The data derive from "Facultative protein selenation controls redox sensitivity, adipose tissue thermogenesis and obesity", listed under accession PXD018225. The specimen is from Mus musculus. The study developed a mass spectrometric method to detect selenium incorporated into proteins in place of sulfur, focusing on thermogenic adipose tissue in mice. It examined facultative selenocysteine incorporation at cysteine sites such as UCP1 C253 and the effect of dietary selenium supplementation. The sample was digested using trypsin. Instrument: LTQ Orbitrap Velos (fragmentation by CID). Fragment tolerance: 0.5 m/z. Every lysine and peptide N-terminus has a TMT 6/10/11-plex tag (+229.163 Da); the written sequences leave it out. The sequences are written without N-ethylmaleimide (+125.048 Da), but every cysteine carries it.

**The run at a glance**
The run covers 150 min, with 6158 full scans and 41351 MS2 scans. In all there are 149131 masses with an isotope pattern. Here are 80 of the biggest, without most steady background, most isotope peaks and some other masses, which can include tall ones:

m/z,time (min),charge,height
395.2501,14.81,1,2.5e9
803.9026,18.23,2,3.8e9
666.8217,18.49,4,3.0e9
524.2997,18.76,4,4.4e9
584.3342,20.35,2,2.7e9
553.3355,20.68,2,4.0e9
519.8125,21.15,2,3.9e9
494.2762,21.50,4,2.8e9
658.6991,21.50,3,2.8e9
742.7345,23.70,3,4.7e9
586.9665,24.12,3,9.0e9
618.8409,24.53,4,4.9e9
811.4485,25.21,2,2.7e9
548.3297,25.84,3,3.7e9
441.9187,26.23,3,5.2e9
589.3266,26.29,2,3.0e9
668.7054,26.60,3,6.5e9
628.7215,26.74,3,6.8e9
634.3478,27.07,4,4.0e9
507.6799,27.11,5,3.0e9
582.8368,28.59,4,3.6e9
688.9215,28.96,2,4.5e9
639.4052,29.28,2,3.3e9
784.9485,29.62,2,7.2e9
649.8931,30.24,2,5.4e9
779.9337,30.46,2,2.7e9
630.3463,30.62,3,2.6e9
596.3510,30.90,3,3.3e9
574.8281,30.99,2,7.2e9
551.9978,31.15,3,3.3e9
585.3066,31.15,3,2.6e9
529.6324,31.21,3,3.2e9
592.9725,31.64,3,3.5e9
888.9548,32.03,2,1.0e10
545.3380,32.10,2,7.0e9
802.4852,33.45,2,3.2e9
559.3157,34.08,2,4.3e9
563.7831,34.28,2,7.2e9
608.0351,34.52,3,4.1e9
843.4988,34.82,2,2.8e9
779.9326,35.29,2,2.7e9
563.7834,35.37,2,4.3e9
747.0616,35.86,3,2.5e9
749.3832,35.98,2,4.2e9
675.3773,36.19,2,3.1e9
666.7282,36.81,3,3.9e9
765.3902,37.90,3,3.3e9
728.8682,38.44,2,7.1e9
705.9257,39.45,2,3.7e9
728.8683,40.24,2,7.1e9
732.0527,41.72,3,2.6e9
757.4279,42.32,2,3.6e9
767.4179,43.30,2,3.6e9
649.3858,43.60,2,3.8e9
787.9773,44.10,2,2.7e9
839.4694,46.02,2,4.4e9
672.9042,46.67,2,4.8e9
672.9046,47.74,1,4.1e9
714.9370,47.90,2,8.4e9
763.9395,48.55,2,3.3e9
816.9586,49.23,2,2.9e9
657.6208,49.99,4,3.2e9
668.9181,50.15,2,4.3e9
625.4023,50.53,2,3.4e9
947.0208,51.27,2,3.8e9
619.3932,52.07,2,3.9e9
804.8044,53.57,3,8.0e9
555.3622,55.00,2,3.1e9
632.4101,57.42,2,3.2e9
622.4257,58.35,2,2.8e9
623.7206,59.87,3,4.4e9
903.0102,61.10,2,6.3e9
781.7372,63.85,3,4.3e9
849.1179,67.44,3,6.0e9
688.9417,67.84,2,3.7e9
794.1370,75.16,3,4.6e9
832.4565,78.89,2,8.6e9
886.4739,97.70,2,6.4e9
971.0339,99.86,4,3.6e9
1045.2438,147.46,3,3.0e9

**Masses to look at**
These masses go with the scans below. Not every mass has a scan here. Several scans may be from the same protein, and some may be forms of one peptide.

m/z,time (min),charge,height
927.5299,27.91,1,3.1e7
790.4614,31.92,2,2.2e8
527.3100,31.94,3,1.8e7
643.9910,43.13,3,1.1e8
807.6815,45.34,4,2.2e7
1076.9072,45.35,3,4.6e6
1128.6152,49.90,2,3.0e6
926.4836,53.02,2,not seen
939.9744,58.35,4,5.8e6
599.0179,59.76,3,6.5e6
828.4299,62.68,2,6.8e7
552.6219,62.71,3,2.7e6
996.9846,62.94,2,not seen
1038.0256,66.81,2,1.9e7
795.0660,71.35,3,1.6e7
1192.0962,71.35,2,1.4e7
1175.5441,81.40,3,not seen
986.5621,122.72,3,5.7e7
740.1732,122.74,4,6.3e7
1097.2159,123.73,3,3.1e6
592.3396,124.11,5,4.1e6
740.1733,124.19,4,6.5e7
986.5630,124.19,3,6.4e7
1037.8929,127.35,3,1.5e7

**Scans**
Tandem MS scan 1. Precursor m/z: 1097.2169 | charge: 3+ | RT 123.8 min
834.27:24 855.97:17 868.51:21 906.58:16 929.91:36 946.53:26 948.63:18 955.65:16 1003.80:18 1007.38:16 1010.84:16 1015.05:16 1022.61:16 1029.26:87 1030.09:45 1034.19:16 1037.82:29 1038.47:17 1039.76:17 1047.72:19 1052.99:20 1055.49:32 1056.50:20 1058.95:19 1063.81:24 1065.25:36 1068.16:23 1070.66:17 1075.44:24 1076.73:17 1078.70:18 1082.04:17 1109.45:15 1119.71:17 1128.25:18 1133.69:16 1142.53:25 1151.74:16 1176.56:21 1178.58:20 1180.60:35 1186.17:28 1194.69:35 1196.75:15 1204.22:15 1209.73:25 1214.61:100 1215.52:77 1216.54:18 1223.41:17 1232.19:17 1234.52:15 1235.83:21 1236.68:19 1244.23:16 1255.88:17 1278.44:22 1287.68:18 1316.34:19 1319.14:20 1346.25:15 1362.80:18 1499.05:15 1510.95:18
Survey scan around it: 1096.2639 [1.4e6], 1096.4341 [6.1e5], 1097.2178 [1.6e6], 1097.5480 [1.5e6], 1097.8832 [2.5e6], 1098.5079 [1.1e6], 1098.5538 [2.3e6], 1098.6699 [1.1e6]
Best hit: no peptide assigned

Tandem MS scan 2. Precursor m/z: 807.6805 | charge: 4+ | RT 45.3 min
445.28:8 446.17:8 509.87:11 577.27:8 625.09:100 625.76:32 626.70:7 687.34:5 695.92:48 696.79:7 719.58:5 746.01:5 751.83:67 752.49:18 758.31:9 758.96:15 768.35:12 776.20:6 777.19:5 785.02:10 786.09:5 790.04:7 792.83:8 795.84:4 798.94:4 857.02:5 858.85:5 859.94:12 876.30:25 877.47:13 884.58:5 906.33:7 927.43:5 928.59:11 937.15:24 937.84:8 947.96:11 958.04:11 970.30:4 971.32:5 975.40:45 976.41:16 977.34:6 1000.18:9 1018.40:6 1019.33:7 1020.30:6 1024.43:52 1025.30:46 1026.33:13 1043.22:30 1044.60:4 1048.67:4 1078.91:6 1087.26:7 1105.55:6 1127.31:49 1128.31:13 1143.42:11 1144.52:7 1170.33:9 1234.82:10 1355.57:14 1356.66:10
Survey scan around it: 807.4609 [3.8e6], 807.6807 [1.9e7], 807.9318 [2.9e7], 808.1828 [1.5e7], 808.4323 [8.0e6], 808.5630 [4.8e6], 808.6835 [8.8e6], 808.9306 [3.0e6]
Best hit: SEMCAVPAPDKPALSEEEVERK, almost certain
From: Eukaryotic translation initiation factor 4 gamma 3 (Eif4g3, Q80XI3)
Marked peaks:
625.09 → y_12^3+
751.83 → y_16^3+
1127.31 → y_16^2+
695.92 → y_14^3+
975.40 → b_6
1043.22 → y_14^2+
876.30 → b_5
937.15 → y_12^2+
976.41 → b_6 isotope
1355.57 → b_10
877.47 → b_5 isotope
509.87 → y_6^2+
1143.42 → b_8
785.02 → y_17^3+
1234.82 → b_18^2+ or y_8
1356.66 → b_10 isotope
758.31 → y_11^2+
1170.33 → b_17^2+
577.27 → b_3
446.17 → b_2
445.28 → y_5^2+
1144.52 → b_8 isotope
1105.55 → b_16^2+
1018.40 → y_6
884.58 → y_19^3+
857.02 → b_11^2+
971.32 → y_21^3+

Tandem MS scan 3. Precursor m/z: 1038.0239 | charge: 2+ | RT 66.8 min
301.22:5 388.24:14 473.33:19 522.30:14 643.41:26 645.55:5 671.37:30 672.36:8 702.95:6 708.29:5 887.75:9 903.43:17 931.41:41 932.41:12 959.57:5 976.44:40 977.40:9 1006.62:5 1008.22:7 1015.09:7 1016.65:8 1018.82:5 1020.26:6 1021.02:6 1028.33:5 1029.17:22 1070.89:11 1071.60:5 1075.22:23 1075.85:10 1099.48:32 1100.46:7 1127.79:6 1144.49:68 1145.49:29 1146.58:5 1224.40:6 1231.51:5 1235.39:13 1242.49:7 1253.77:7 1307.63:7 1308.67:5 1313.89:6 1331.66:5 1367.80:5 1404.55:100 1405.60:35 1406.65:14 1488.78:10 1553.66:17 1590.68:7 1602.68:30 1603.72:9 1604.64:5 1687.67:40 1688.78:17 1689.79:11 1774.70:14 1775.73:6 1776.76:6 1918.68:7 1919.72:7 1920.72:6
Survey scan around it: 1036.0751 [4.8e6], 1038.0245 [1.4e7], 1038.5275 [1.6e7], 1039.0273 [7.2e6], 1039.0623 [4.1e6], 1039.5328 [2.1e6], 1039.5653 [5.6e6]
Best hit: ASPWPYPAPGNWPSYR, almost certain
From: Nidogen-2 (Nid2, O88322)
Marked peaks:
1404.55 → y_12
1144.49 → y_10
931.41 → b_6
976.44 → y_8
1687.67 → y_14
1405.60 → y_12 isotope
1099.48 → b_8
671.37 → b_4
1145.49 → y_10 isotope
643.41 → a_4
1029.17 → prec-H2O^2+
1553.66 → b_12
903.43 → a_6
1688.78 → y_14 isotope
1774.70 → y_15
388.24 → b_2
522.30 → y_4
1235.39 → b_10-H2O
932.41 → b_6 isotope
977.40 → y_8 isotope
887.75 → y_15^2+
672.36 → b_4 isotope
1100.46 → b_8 isotope
1307.63 → y_11
1590.68 → y_13
1253.77 → b_10
702.95 → y_12^2+
1775.73 → y_15 isotope
708.29 → y_5
1071.60 → a_8
1028.33 → b_7
1308.67 → y_11 isotope
1367.80 → b_11
301.22 → b_1

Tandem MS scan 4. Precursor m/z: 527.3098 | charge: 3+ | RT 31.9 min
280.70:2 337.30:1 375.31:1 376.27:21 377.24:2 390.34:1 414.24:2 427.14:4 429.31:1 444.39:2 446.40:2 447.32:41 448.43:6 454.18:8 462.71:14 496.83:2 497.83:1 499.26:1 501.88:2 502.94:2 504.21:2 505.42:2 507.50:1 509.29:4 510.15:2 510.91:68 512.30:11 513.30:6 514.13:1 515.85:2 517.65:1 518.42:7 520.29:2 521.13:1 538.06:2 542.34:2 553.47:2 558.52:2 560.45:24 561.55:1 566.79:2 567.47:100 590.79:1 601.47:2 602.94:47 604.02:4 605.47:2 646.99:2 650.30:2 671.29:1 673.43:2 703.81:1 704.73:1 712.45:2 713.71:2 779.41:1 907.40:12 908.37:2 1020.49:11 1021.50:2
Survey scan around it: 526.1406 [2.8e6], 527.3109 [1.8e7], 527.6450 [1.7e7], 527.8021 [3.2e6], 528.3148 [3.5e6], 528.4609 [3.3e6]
Best hit: QEYEQLIAK, highly likely
From: Keratin, type I cytoskeletal 9 (KRT9, P35527, Homo sapiens) (or a close relative), a common contaminant
Marked peaks:
567.47 → b_7^2+
510.91 → b_6^2+
602.94 → b_8^2+
447.32 → y_2
560.45 → y_3
376.27 → y_1
907.40 → b_5
1020.49 → b_6
454.18 → b_5^2+
448.43 → y_2 isotope
280.70 → y_3^2+
1021.50 → b_6 isotope
558.52 → b_7-H2O^2+
908.37 → b_5 isotope
377.24 → y_1 isotope
561.55 → y_3 isotope

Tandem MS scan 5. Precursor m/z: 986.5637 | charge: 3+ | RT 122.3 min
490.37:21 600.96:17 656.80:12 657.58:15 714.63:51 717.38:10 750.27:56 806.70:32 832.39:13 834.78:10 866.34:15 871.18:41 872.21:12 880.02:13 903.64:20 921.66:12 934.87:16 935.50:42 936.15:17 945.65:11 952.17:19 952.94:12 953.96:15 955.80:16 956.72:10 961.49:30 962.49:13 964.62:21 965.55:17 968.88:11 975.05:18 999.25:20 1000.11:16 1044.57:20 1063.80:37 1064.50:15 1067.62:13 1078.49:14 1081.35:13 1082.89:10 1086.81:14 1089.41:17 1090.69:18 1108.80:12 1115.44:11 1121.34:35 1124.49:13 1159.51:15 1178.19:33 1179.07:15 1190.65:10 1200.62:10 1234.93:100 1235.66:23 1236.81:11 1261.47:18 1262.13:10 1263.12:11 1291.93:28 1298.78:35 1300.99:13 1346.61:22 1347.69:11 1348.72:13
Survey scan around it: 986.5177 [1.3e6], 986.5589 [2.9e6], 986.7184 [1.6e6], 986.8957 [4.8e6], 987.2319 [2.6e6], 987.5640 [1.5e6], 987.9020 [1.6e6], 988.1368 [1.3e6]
Best hit: KTPMGIILDALEQQEDNINK, almost certain
From: PRA1 family protein 3 (Arl6ip5, Q8R5J9)
Marked peaks:
1234.93 → b_18^2+
750.27 → b_10^2+
714.63 → b_9^2+
935.50 → b_13^2+
871.18 → b_12^2+
1063.80 → b_15^2+
1121.34 → b_16^2+
1178.19 → b_17^2+
806.70 → b_11^2+
961.49 → y_6
1291.93 → b_19^2+
1346.61 → y_9
490.37 → y_2
999.25 → b_14^2+
1089.41 → y_7
1086.81 → b_6 or y_17^2+
962.49 → y_6 isotope
832.39 → y_5
880.02 → y_13^2+
1347.69 → y_9 isotope
1200.62 → y_8-NH3
717.38 → y_4

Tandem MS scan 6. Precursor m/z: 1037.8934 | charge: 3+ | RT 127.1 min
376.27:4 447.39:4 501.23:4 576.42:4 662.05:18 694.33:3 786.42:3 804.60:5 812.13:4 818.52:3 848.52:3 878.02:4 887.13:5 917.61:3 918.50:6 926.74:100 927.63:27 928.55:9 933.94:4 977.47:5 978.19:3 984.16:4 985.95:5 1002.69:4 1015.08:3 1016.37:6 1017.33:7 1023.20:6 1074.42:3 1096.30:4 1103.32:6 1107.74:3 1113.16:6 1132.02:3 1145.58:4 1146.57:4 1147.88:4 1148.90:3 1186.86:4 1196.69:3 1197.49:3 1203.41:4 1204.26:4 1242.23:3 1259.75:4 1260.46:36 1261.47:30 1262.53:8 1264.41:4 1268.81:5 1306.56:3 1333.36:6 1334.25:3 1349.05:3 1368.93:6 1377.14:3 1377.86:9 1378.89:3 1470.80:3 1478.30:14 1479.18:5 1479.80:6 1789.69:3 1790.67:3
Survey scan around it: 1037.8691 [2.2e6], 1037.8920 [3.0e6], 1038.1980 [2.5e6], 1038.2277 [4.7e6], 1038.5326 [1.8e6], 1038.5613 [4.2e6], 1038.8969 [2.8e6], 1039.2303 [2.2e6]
Best hit: EGPVQFEEDPFGLDKFLEEAK, almost certain
From: SNW domain-containing protein 1 (Snw1, Q9CSN1)
Marked peaks:
926.74 → y_12^2+
1260.46 → b_9
1261.47 → b_9 isotope
662.05 → y_7^2+
1113.16 → y_15^2+
1016.37 → b_7
1333.36 → b_19^2+
804.60 → y_10^2+
1268.81 → b_18^2+
878.02 → y_11^2+
576.42 → y_3
984.16 → y_13^2+
447.39 → y_2
376.27 → y_1
1145.58 → b_8
1790.67 → b_14 isotope
1377.14 → y_20^2+
1789.69 → b_14
818.52 → y_5

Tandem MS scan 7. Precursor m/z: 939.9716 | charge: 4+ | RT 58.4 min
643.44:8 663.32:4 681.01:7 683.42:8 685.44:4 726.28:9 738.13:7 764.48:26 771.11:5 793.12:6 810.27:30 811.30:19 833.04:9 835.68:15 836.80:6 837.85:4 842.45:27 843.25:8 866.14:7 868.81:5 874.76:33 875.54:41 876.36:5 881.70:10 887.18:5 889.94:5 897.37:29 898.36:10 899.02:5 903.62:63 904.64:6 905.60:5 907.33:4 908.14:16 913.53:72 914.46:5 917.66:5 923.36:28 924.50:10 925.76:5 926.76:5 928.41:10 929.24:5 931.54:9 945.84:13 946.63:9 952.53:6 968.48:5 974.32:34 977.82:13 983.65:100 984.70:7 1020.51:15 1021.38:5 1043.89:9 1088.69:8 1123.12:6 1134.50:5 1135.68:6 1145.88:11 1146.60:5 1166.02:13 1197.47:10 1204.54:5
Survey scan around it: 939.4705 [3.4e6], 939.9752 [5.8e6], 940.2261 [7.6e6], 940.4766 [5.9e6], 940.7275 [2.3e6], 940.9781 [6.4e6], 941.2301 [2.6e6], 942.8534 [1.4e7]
Best hit: not identified

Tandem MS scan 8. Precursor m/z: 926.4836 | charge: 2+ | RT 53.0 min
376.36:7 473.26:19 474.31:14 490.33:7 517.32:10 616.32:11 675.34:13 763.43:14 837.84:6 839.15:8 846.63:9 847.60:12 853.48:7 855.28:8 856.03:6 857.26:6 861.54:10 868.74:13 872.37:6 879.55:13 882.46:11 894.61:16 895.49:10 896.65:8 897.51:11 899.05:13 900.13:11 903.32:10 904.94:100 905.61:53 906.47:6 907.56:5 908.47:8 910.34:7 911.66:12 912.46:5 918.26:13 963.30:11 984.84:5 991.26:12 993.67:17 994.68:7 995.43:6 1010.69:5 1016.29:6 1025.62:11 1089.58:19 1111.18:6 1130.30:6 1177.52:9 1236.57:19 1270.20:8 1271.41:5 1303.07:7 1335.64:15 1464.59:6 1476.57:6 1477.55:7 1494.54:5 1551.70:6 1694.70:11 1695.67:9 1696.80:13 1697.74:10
Best hit: ASEVFCWGQNK, almost certain
From: Probable E3 ubiquitin-protein ligase HERC4 (Herc4, Q6PAV2)
Marked peaks:
473.26 → y_2-NH3
1089.58 → y_6
1236.57 → y_7
1335.64 → y_8
763.43 → b_5
675.34 → y_4
616.32 → b_4
861.54 → y_5
517.32 → b_3
1177.52 → b_7
1477.55 → b_10 isotope
490.33 → y_2
376.36 → y_1
1551.70 → y_10
1476.57 → b_10
1464.59 → y_9

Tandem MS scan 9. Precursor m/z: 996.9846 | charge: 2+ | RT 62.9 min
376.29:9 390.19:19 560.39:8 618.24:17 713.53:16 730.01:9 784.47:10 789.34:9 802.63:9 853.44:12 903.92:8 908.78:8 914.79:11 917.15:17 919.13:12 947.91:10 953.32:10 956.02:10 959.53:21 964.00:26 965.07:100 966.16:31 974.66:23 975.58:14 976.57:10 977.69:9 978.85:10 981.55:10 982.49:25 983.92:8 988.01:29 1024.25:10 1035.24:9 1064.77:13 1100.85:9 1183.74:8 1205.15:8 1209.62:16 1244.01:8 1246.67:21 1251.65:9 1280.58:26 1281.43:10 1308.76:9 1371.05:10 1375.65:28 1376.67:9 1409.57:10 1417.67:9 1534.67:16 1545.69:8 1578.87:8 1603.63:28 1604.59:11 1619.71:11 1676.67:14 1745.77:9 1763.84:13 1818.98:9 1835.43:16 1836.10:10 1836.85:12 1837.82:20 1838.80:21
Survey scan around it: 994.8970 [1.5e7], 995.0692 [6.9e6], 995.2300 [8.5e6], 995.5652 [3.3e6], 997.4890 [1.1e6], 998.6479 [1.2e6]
Best hit: SGPLEACYAELDQSR, almost certain
From: Myotubularin-related protein 10 (Mtmr10, Q7TPM9)
Marked peaks:
988.01 → prec-H2O^2+
1603.63 → b_12
1375.65 → b_10
1280.58 → y_10
1246.67 → b_9
390.19 → y_3
618.24 → y_5
713.53 → b_5
1209.62 → y_9
1676.67 → y_14
1619.71 → y_13
1604.59 → b_12 isotope
981.55 → y_8
1409.57 → y_11
784.47 → b_6
1281.43 → y_10 isotope
1376.67 → b_10 isotope
1818.98 → b_14

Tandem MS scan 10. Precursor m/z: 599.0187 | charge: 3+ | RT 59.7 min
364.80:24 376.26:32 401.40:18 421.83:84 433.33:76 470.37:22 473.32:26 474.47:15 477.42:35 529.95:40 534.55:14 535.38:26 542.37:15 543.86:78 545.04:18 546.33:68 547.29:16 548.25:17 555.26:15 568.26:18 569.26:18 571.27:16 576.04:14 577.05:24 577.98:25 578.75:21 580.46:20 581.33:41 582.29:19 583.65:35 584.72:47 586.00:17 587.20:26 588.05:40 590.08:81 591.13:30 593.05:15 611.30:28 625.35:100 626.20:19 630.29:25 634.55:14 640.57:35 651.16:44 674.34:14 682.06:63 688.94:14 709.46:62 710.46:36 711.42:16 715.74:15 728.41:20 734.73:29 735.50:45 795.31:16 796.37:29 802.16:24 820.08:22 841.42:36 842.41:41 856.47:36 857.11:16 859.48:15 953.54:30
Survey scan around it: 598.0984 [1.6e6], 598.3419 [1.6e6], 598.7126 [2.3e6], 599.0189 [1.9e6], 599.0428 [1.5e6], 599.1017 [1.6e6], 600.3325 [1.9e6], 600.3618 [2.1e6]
Best hit: TLFHNPFYIGK, almost certain
From: Myotubularin-related protein 10 (Mtmr10, Q7TPM9)
Marked peaks:
625.35 → b_8^2+
421.83 → b_5^2+
543.86 → b_7^2+
433.33 → y_2
546.33 → y_3
682.06 → b_9^2+
709.46 → y_4
842.41 → b_5
856.47 → y_5
477.42 → y_6^2+
376.26 → y_1
953.54 → y_6
364.80 → b_4^2+
470.37 → b_6^2+
728.41 → b_4
547.29 → y_3 isotope
593.05 → prec-H2O^3+
534.55 → y_7^2+

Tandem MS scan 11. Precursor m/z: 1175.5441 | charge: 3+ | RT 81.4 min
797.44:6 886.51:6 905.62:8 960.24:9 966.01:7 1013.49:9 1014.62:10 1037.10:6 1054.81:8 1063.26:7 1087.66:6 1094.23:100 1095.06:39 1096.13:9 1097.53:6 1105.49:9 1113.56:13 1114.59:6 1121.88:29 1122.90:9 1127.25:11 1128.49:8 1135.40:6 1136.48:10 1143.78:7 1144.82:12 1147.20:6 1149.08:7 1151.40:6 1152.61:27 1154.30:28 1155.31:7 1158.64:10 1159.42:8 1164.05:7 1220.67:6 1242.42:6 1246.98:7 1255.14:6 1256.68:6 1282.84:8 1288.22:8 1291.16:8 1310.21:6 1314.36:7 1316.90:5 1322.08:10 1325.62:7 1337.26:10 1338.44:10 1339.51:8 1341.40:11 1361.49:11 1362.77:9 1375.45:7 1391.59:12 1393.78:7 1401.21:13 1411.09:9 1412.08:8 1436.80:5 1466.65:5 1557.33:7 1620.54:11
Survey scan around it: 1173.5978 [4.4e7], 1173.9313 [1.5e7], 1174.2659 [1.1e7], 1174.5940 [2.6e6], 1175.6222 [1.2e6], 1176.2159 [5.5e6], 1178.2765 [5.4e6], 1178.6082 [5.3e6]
Best hit: no confident match

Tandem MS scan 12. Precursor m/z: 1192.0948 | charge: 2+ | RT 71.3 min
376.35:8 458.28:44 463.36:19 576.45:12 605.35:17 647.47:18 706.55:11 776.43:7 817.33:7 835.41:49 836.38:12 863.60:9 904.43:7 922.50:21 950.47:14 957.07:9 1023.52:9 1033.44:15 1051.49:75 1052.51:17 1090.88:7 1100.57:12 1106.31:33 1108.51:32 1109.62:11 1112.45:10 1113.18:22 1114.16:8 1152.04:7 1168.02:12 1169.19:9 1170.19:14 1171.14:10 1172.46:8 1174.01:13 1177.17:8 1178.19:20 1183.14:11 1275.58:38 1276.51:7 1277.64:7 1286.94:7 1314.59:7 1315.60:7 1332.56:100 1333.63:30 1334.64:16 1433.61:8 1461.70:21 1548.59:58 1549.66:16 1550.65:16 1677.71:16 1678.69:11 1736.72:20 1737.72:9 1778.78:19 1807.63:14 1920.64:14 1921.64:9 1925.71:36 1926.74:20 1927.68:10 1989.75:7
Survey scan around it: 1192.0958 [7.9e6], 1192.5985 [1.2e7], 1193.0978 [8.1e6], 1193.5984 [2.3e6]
Best hit: LDFTESEGPCSSEALSK, almost certain
From: Eukaryotic translation initiation factor 4 gamma 3 (Eif4g3, Q80XI3)
Marked peaks:
1332.56 → y_10
1051.49 → b_7
1548.59 → y_12
835.41 → b_5
458.28 → b_2
1275.58 → y_9
1925.71 → y_15
1108.51 → b_8
1333.63 → y_10 isotope
922.50 → b_6
1461.70 → y_11
1926.74 → y_15 isotope
1736.72 → b_13
1778.78 → y_14
463.36 → y_2
647.47 → y_4
605.35 → b_3
1052.51 → b_7 isotope
1549.66 → y_12 isotope
1677.71 → y_13
1033.44 → b_7-H2O
1807.63 → b_14
950.47 → y_7
836.38 → b_5 isotope
576.45 → y_3
1183.14 → prec-H2O^2+
1109.62 → b_8 isotope
1678.69 → y_13 isotope
706.55 → b_4
1023.52 → a_7
1737.72 → b_13 isotope
863.60 → y_6
1433.61 → b_10
376.35 → y_1
776.43 → y_5
904.43 → b_6-H2O
1989.75 → b_16-H2O
817.33 → b_5-H2O
1314.59 → y_10-H2O
1276.51 → y_9 isotope

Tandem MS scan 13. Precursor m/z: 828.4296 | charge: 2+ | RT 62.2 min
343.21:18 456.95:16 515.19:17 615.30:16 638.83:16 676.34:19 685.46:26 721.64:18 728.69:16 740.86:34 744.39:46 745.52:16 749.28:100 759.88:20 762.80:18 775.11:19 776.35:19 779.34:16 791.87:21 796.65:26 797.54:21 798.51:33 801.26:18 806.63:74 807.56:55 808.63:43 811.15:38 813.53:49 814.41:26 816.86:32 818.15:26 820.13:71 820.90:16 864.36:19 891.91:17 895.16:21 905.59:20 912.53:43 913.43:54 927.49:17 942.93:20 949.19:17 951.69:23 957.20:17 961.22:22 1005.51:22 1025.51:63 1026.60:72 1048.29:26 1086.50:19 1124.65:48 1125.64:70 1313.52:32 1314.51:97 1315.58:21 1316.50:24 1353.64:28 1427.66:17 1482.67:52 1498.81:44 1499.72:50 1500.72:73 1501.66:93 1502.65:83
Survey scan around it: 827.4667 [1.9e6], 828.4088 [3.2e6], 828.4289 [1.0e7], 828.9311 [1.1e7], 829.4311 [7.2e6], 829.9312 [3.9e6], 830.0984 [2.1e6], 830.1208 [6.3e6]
Best hit: ICNQVLVCER, almost certain
From: Succinate--CoA ligase [ADP-forming] subunit beta, mitochondrial (Sucla2, Q9Z2I9)
Marked peaks:
1025.51 → b_6
813.53 → b_4
1124.65 → b_7
744.39 → y_5
912.53 → b_5
1313.52 → y_9
685.46 → b_3
814.41 → b_4 isotope
343.21 → b_1
515.19 → y_3-NH3
745.52 → y_5 isotope

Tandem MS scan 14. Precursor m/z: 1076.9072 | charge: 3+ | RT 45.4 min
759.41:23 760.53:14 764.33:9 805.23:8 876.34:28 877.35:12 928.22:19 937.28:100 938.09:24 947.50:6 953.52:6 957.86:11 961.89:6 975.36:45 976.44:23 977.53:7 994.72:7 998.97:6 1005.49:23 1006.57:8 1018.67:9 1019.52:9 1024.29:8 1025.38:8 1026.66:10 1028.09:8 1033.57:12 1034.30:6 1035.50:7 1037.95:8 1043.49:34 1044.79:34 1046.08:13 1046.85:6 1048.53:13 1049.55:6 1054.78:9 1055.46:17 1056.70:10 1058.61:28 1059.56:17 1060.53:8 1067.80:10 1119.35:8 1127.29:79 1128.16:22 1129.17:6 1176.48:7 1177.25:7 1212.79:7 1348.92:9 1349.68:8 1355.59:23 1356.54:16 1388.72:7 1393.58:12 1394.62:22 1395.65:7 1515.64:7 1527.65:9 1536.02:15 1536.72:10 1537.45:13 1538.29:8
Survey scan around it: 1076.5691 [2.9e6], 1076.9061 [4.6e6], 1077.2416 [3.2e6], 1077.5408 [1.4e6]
Best hit: SEMCAVPAPDKPALSEEEVERK selected as M+1, highly likely
From: Eukaryotic translation initiation factor 4 gamma 3 (Eif4g3, Q80XI3)
Marked peaks:
937.28 → y_12^2+
1127.29 → y_16^2+
975.36 → b_6
1043.49 → y_14^2+
876.34 → b_5
1355.59 → b_10
976.44 → b_6 isotope
928.22 → y_12-H2O^2+ or y_20^3+
1356.54 → b_10 isotope
877.35 → b_5 isotope
1018.67 → y_6
1348.92 → b_20^2+
805.23 → b_4
994.72 → y_13^2+
1515.64 → y_11
947.50 → a_6

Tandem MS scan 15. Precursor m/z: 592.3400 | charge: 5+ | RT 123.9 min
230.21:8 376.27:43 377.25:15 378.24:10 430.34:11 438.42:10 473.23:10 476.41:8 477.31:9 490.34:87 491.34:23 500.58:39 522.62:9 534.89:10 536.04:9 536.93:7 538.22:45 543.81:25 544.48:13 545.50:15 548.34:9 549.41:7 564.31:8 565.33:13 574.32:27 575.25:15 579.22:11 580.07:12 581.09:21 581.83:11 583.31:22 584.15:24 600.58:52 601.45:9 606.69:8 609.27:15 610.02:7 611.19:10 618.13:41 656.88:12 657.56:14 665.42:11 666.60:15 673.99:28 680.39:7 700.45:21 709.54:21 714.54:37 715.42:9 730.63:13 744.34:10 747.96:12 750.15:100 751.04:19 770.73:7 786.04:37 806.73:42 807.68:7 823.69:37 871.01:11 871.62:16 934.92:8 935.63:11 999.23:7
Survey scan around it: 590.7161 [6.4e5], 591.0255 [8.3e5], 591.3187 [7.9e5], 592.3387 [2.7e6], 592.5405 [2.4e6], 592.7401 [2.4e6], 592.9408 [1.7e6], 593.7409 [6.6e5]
The same neutral mass as scan 5, at another charge, but 2 min later. Shared peaks include that scan's b_9^2+, b_10^2+, b_11^2+, b_14^2+ and y_2.
Best hit: KTPMGIILDALEQQEDNINK, almost certain
From: PRA1 family protein 3 (Arl6ip5, Q8R5J9)
Marked peaks:
750.15 → b_10^2+
490.34 → y_2
600.58 → b_7^2+
376.27 → y_1
806.73 → b_11^2+
714.54 → b_9^2+
823.69 → y_12^2+
673.99 → y_9^2+
543.81 → b_6^2+
491.34 → y_2 isotope
700.45 → y_4-NH3
545.50 → y_7^2+
377.25 → y_1 isotope
730.63 → y_10^2+
656.88 → b_8^2+
871.01 → b_12^2+ or y_13-H2O^2+
934.92 → b_13^2+
999.23 → b_14^2+

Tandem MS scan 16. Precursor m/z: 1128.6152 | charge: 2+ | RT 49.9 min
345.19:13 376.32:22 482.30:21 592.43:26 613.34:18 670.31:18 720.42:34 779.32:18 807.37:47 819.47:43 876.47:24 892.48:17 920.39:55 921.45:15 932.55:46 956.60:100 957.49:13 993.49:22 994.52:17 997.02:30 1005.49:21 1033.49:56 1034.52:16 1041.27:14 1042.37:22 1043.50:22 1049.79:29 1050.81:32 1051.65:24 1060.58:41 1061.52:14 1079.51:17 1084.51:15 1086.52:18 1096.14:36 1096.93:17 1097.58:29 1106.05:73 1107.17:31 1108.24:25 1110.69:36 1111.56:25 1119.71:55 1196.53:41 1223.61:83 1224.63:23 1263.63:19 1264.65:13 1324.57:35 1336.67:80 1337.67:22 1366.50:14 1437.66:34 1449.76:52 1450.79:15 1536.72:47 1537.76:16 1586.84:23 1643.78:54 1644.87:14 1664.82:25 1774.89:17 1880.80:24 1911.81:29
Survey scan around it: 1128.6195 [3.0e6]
Best hit: DHMGHLLYQLVQSEK, almost certain
From: Eukaryotic translation initiation factor 4 gamma 3 (Eif4g3, Q80XI3)
Marked peaks:
956.60 → y_14^2+
1223.61 → y_8
1336.67 → y_9
1033.49 → b_7
920.39 → b_6
1119.71 → prec-H2O^2+
1643.78 → y_12
1449.76 → y_10
1536.72 → b_11
807.37 → b_5
932.55 → y_6
819.47 → y_5
1196.53 → b_8
1060.58 → y_7
1324.57 → b_9
1437.66 → b_10
720.42 → y_4
592.43 → y_3
1664.82 → b_12
1880.80 → b_14
876.47 → b_13^2+
1224.63 → y_8 isotope
1586.84 → y_11
376.32 → y_1
1043.50 → y_7-NH3
1337.67 → y_9 isotope
482.30 → b_2
1005.49 → a_7
670.31 → b_4
613.34 → b_3
779.32 → a_5
892.48 → a_6
1774.89 → y_13
1034.52 → b_7 isotope
1537.76 → b_11 isotope
921.45 → b_6 isotope
1450.79 → y_10 isotope
1061.52 → y_7 isotope
1644.87 → y_12 isotope
345.19 → b_1

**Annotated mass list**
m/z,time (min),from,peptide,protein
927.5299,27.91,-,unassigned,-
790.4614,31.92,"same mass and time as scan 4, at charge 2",QEYEQLIAK,"KRT9 of Homo sapiens (or a close relative), a contaminant"
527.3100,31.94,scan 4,QEYEQLIAK,"KRT9 of Homo sapiens (or a close relative), a contaminant"
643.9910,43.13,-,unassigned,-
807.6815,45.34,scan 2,SEMCAVPAPDKPALSEEEVERK,Eif4g3
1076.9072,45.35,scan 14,SEMCAVPAPDKPALSEEEVERK selected as M+1,Eif4g3
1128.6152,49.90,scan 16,DHMGHLLYQLVQSEK,Eif4g3
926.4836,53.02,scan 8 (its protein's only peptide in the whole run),ASEVFCWGQNK,Herc4 (rests on one peptide)
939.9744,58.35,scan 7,unassigned,-
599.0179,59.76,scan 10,TLFHNPFYIGK,Mtmr10
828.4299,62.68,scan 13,ICNQVLVCER,Sucla2
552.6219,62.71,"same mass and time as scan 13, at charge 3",ICNQVLVCER,Sucla2
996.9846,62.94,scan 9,SGPLEACYAELDQSR,Mtmr10
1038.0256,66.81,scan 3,ASPWPYPAPGNWPSYR,Nid2
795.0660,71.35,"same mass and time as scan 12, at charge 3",LDFTESEGPCSSEALSK,Eif4g3
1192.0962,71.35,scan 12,LDFTESEGPCSSEALSK,Eif4g3
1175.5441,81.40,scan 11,unassigned,-
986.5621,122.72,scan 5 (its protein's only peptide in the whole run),KTPMGIILDALEQQEDNINK,Arl6ip5 (rests on one peptide)
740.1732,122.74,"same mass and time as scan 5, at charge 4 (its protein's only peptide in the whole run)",KTPMGIILDALEQQEDNINK,Arl6ip5 (rests on one peptide)
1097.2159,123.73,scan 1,unassigned,-
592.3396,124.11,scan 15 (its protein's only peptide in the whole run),KTPMGIILDALEQQEDNINK,Arl6ip5 (rests on one peptide)
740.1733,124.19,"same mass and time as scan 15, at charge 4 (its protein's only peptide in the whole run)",KTPMGIILDALEQQEDNINK,Arl6ip5 (rests on one peptide)
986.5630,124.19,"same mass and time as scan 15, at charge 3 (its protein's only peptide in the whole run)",KTPMGIILDALEQQEDNINK,Arl6ip5 (rests on one peptide)
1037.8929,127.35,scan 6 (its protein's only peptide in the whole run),EGPVQFEEDPFGLDKFLEEAK,Snw1 (rests on one peptide)

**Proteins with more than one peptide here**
- Scans 2, 12, 14 and 16: 3 peptides of Eukaryotic translation initiation factor 4 gamma 3 (Eif4g3, Q80XI3). These scans cover residues 1198-1219, 1269-1283 and 1396-1412 of its 1579 residues.
- Scans 9 and 10: 2 peptides of Myotubularin-related protein 10 (Mtmr10, Q7TPM9). These scans cover residues 546-556 and 697-711 of its 771 residues.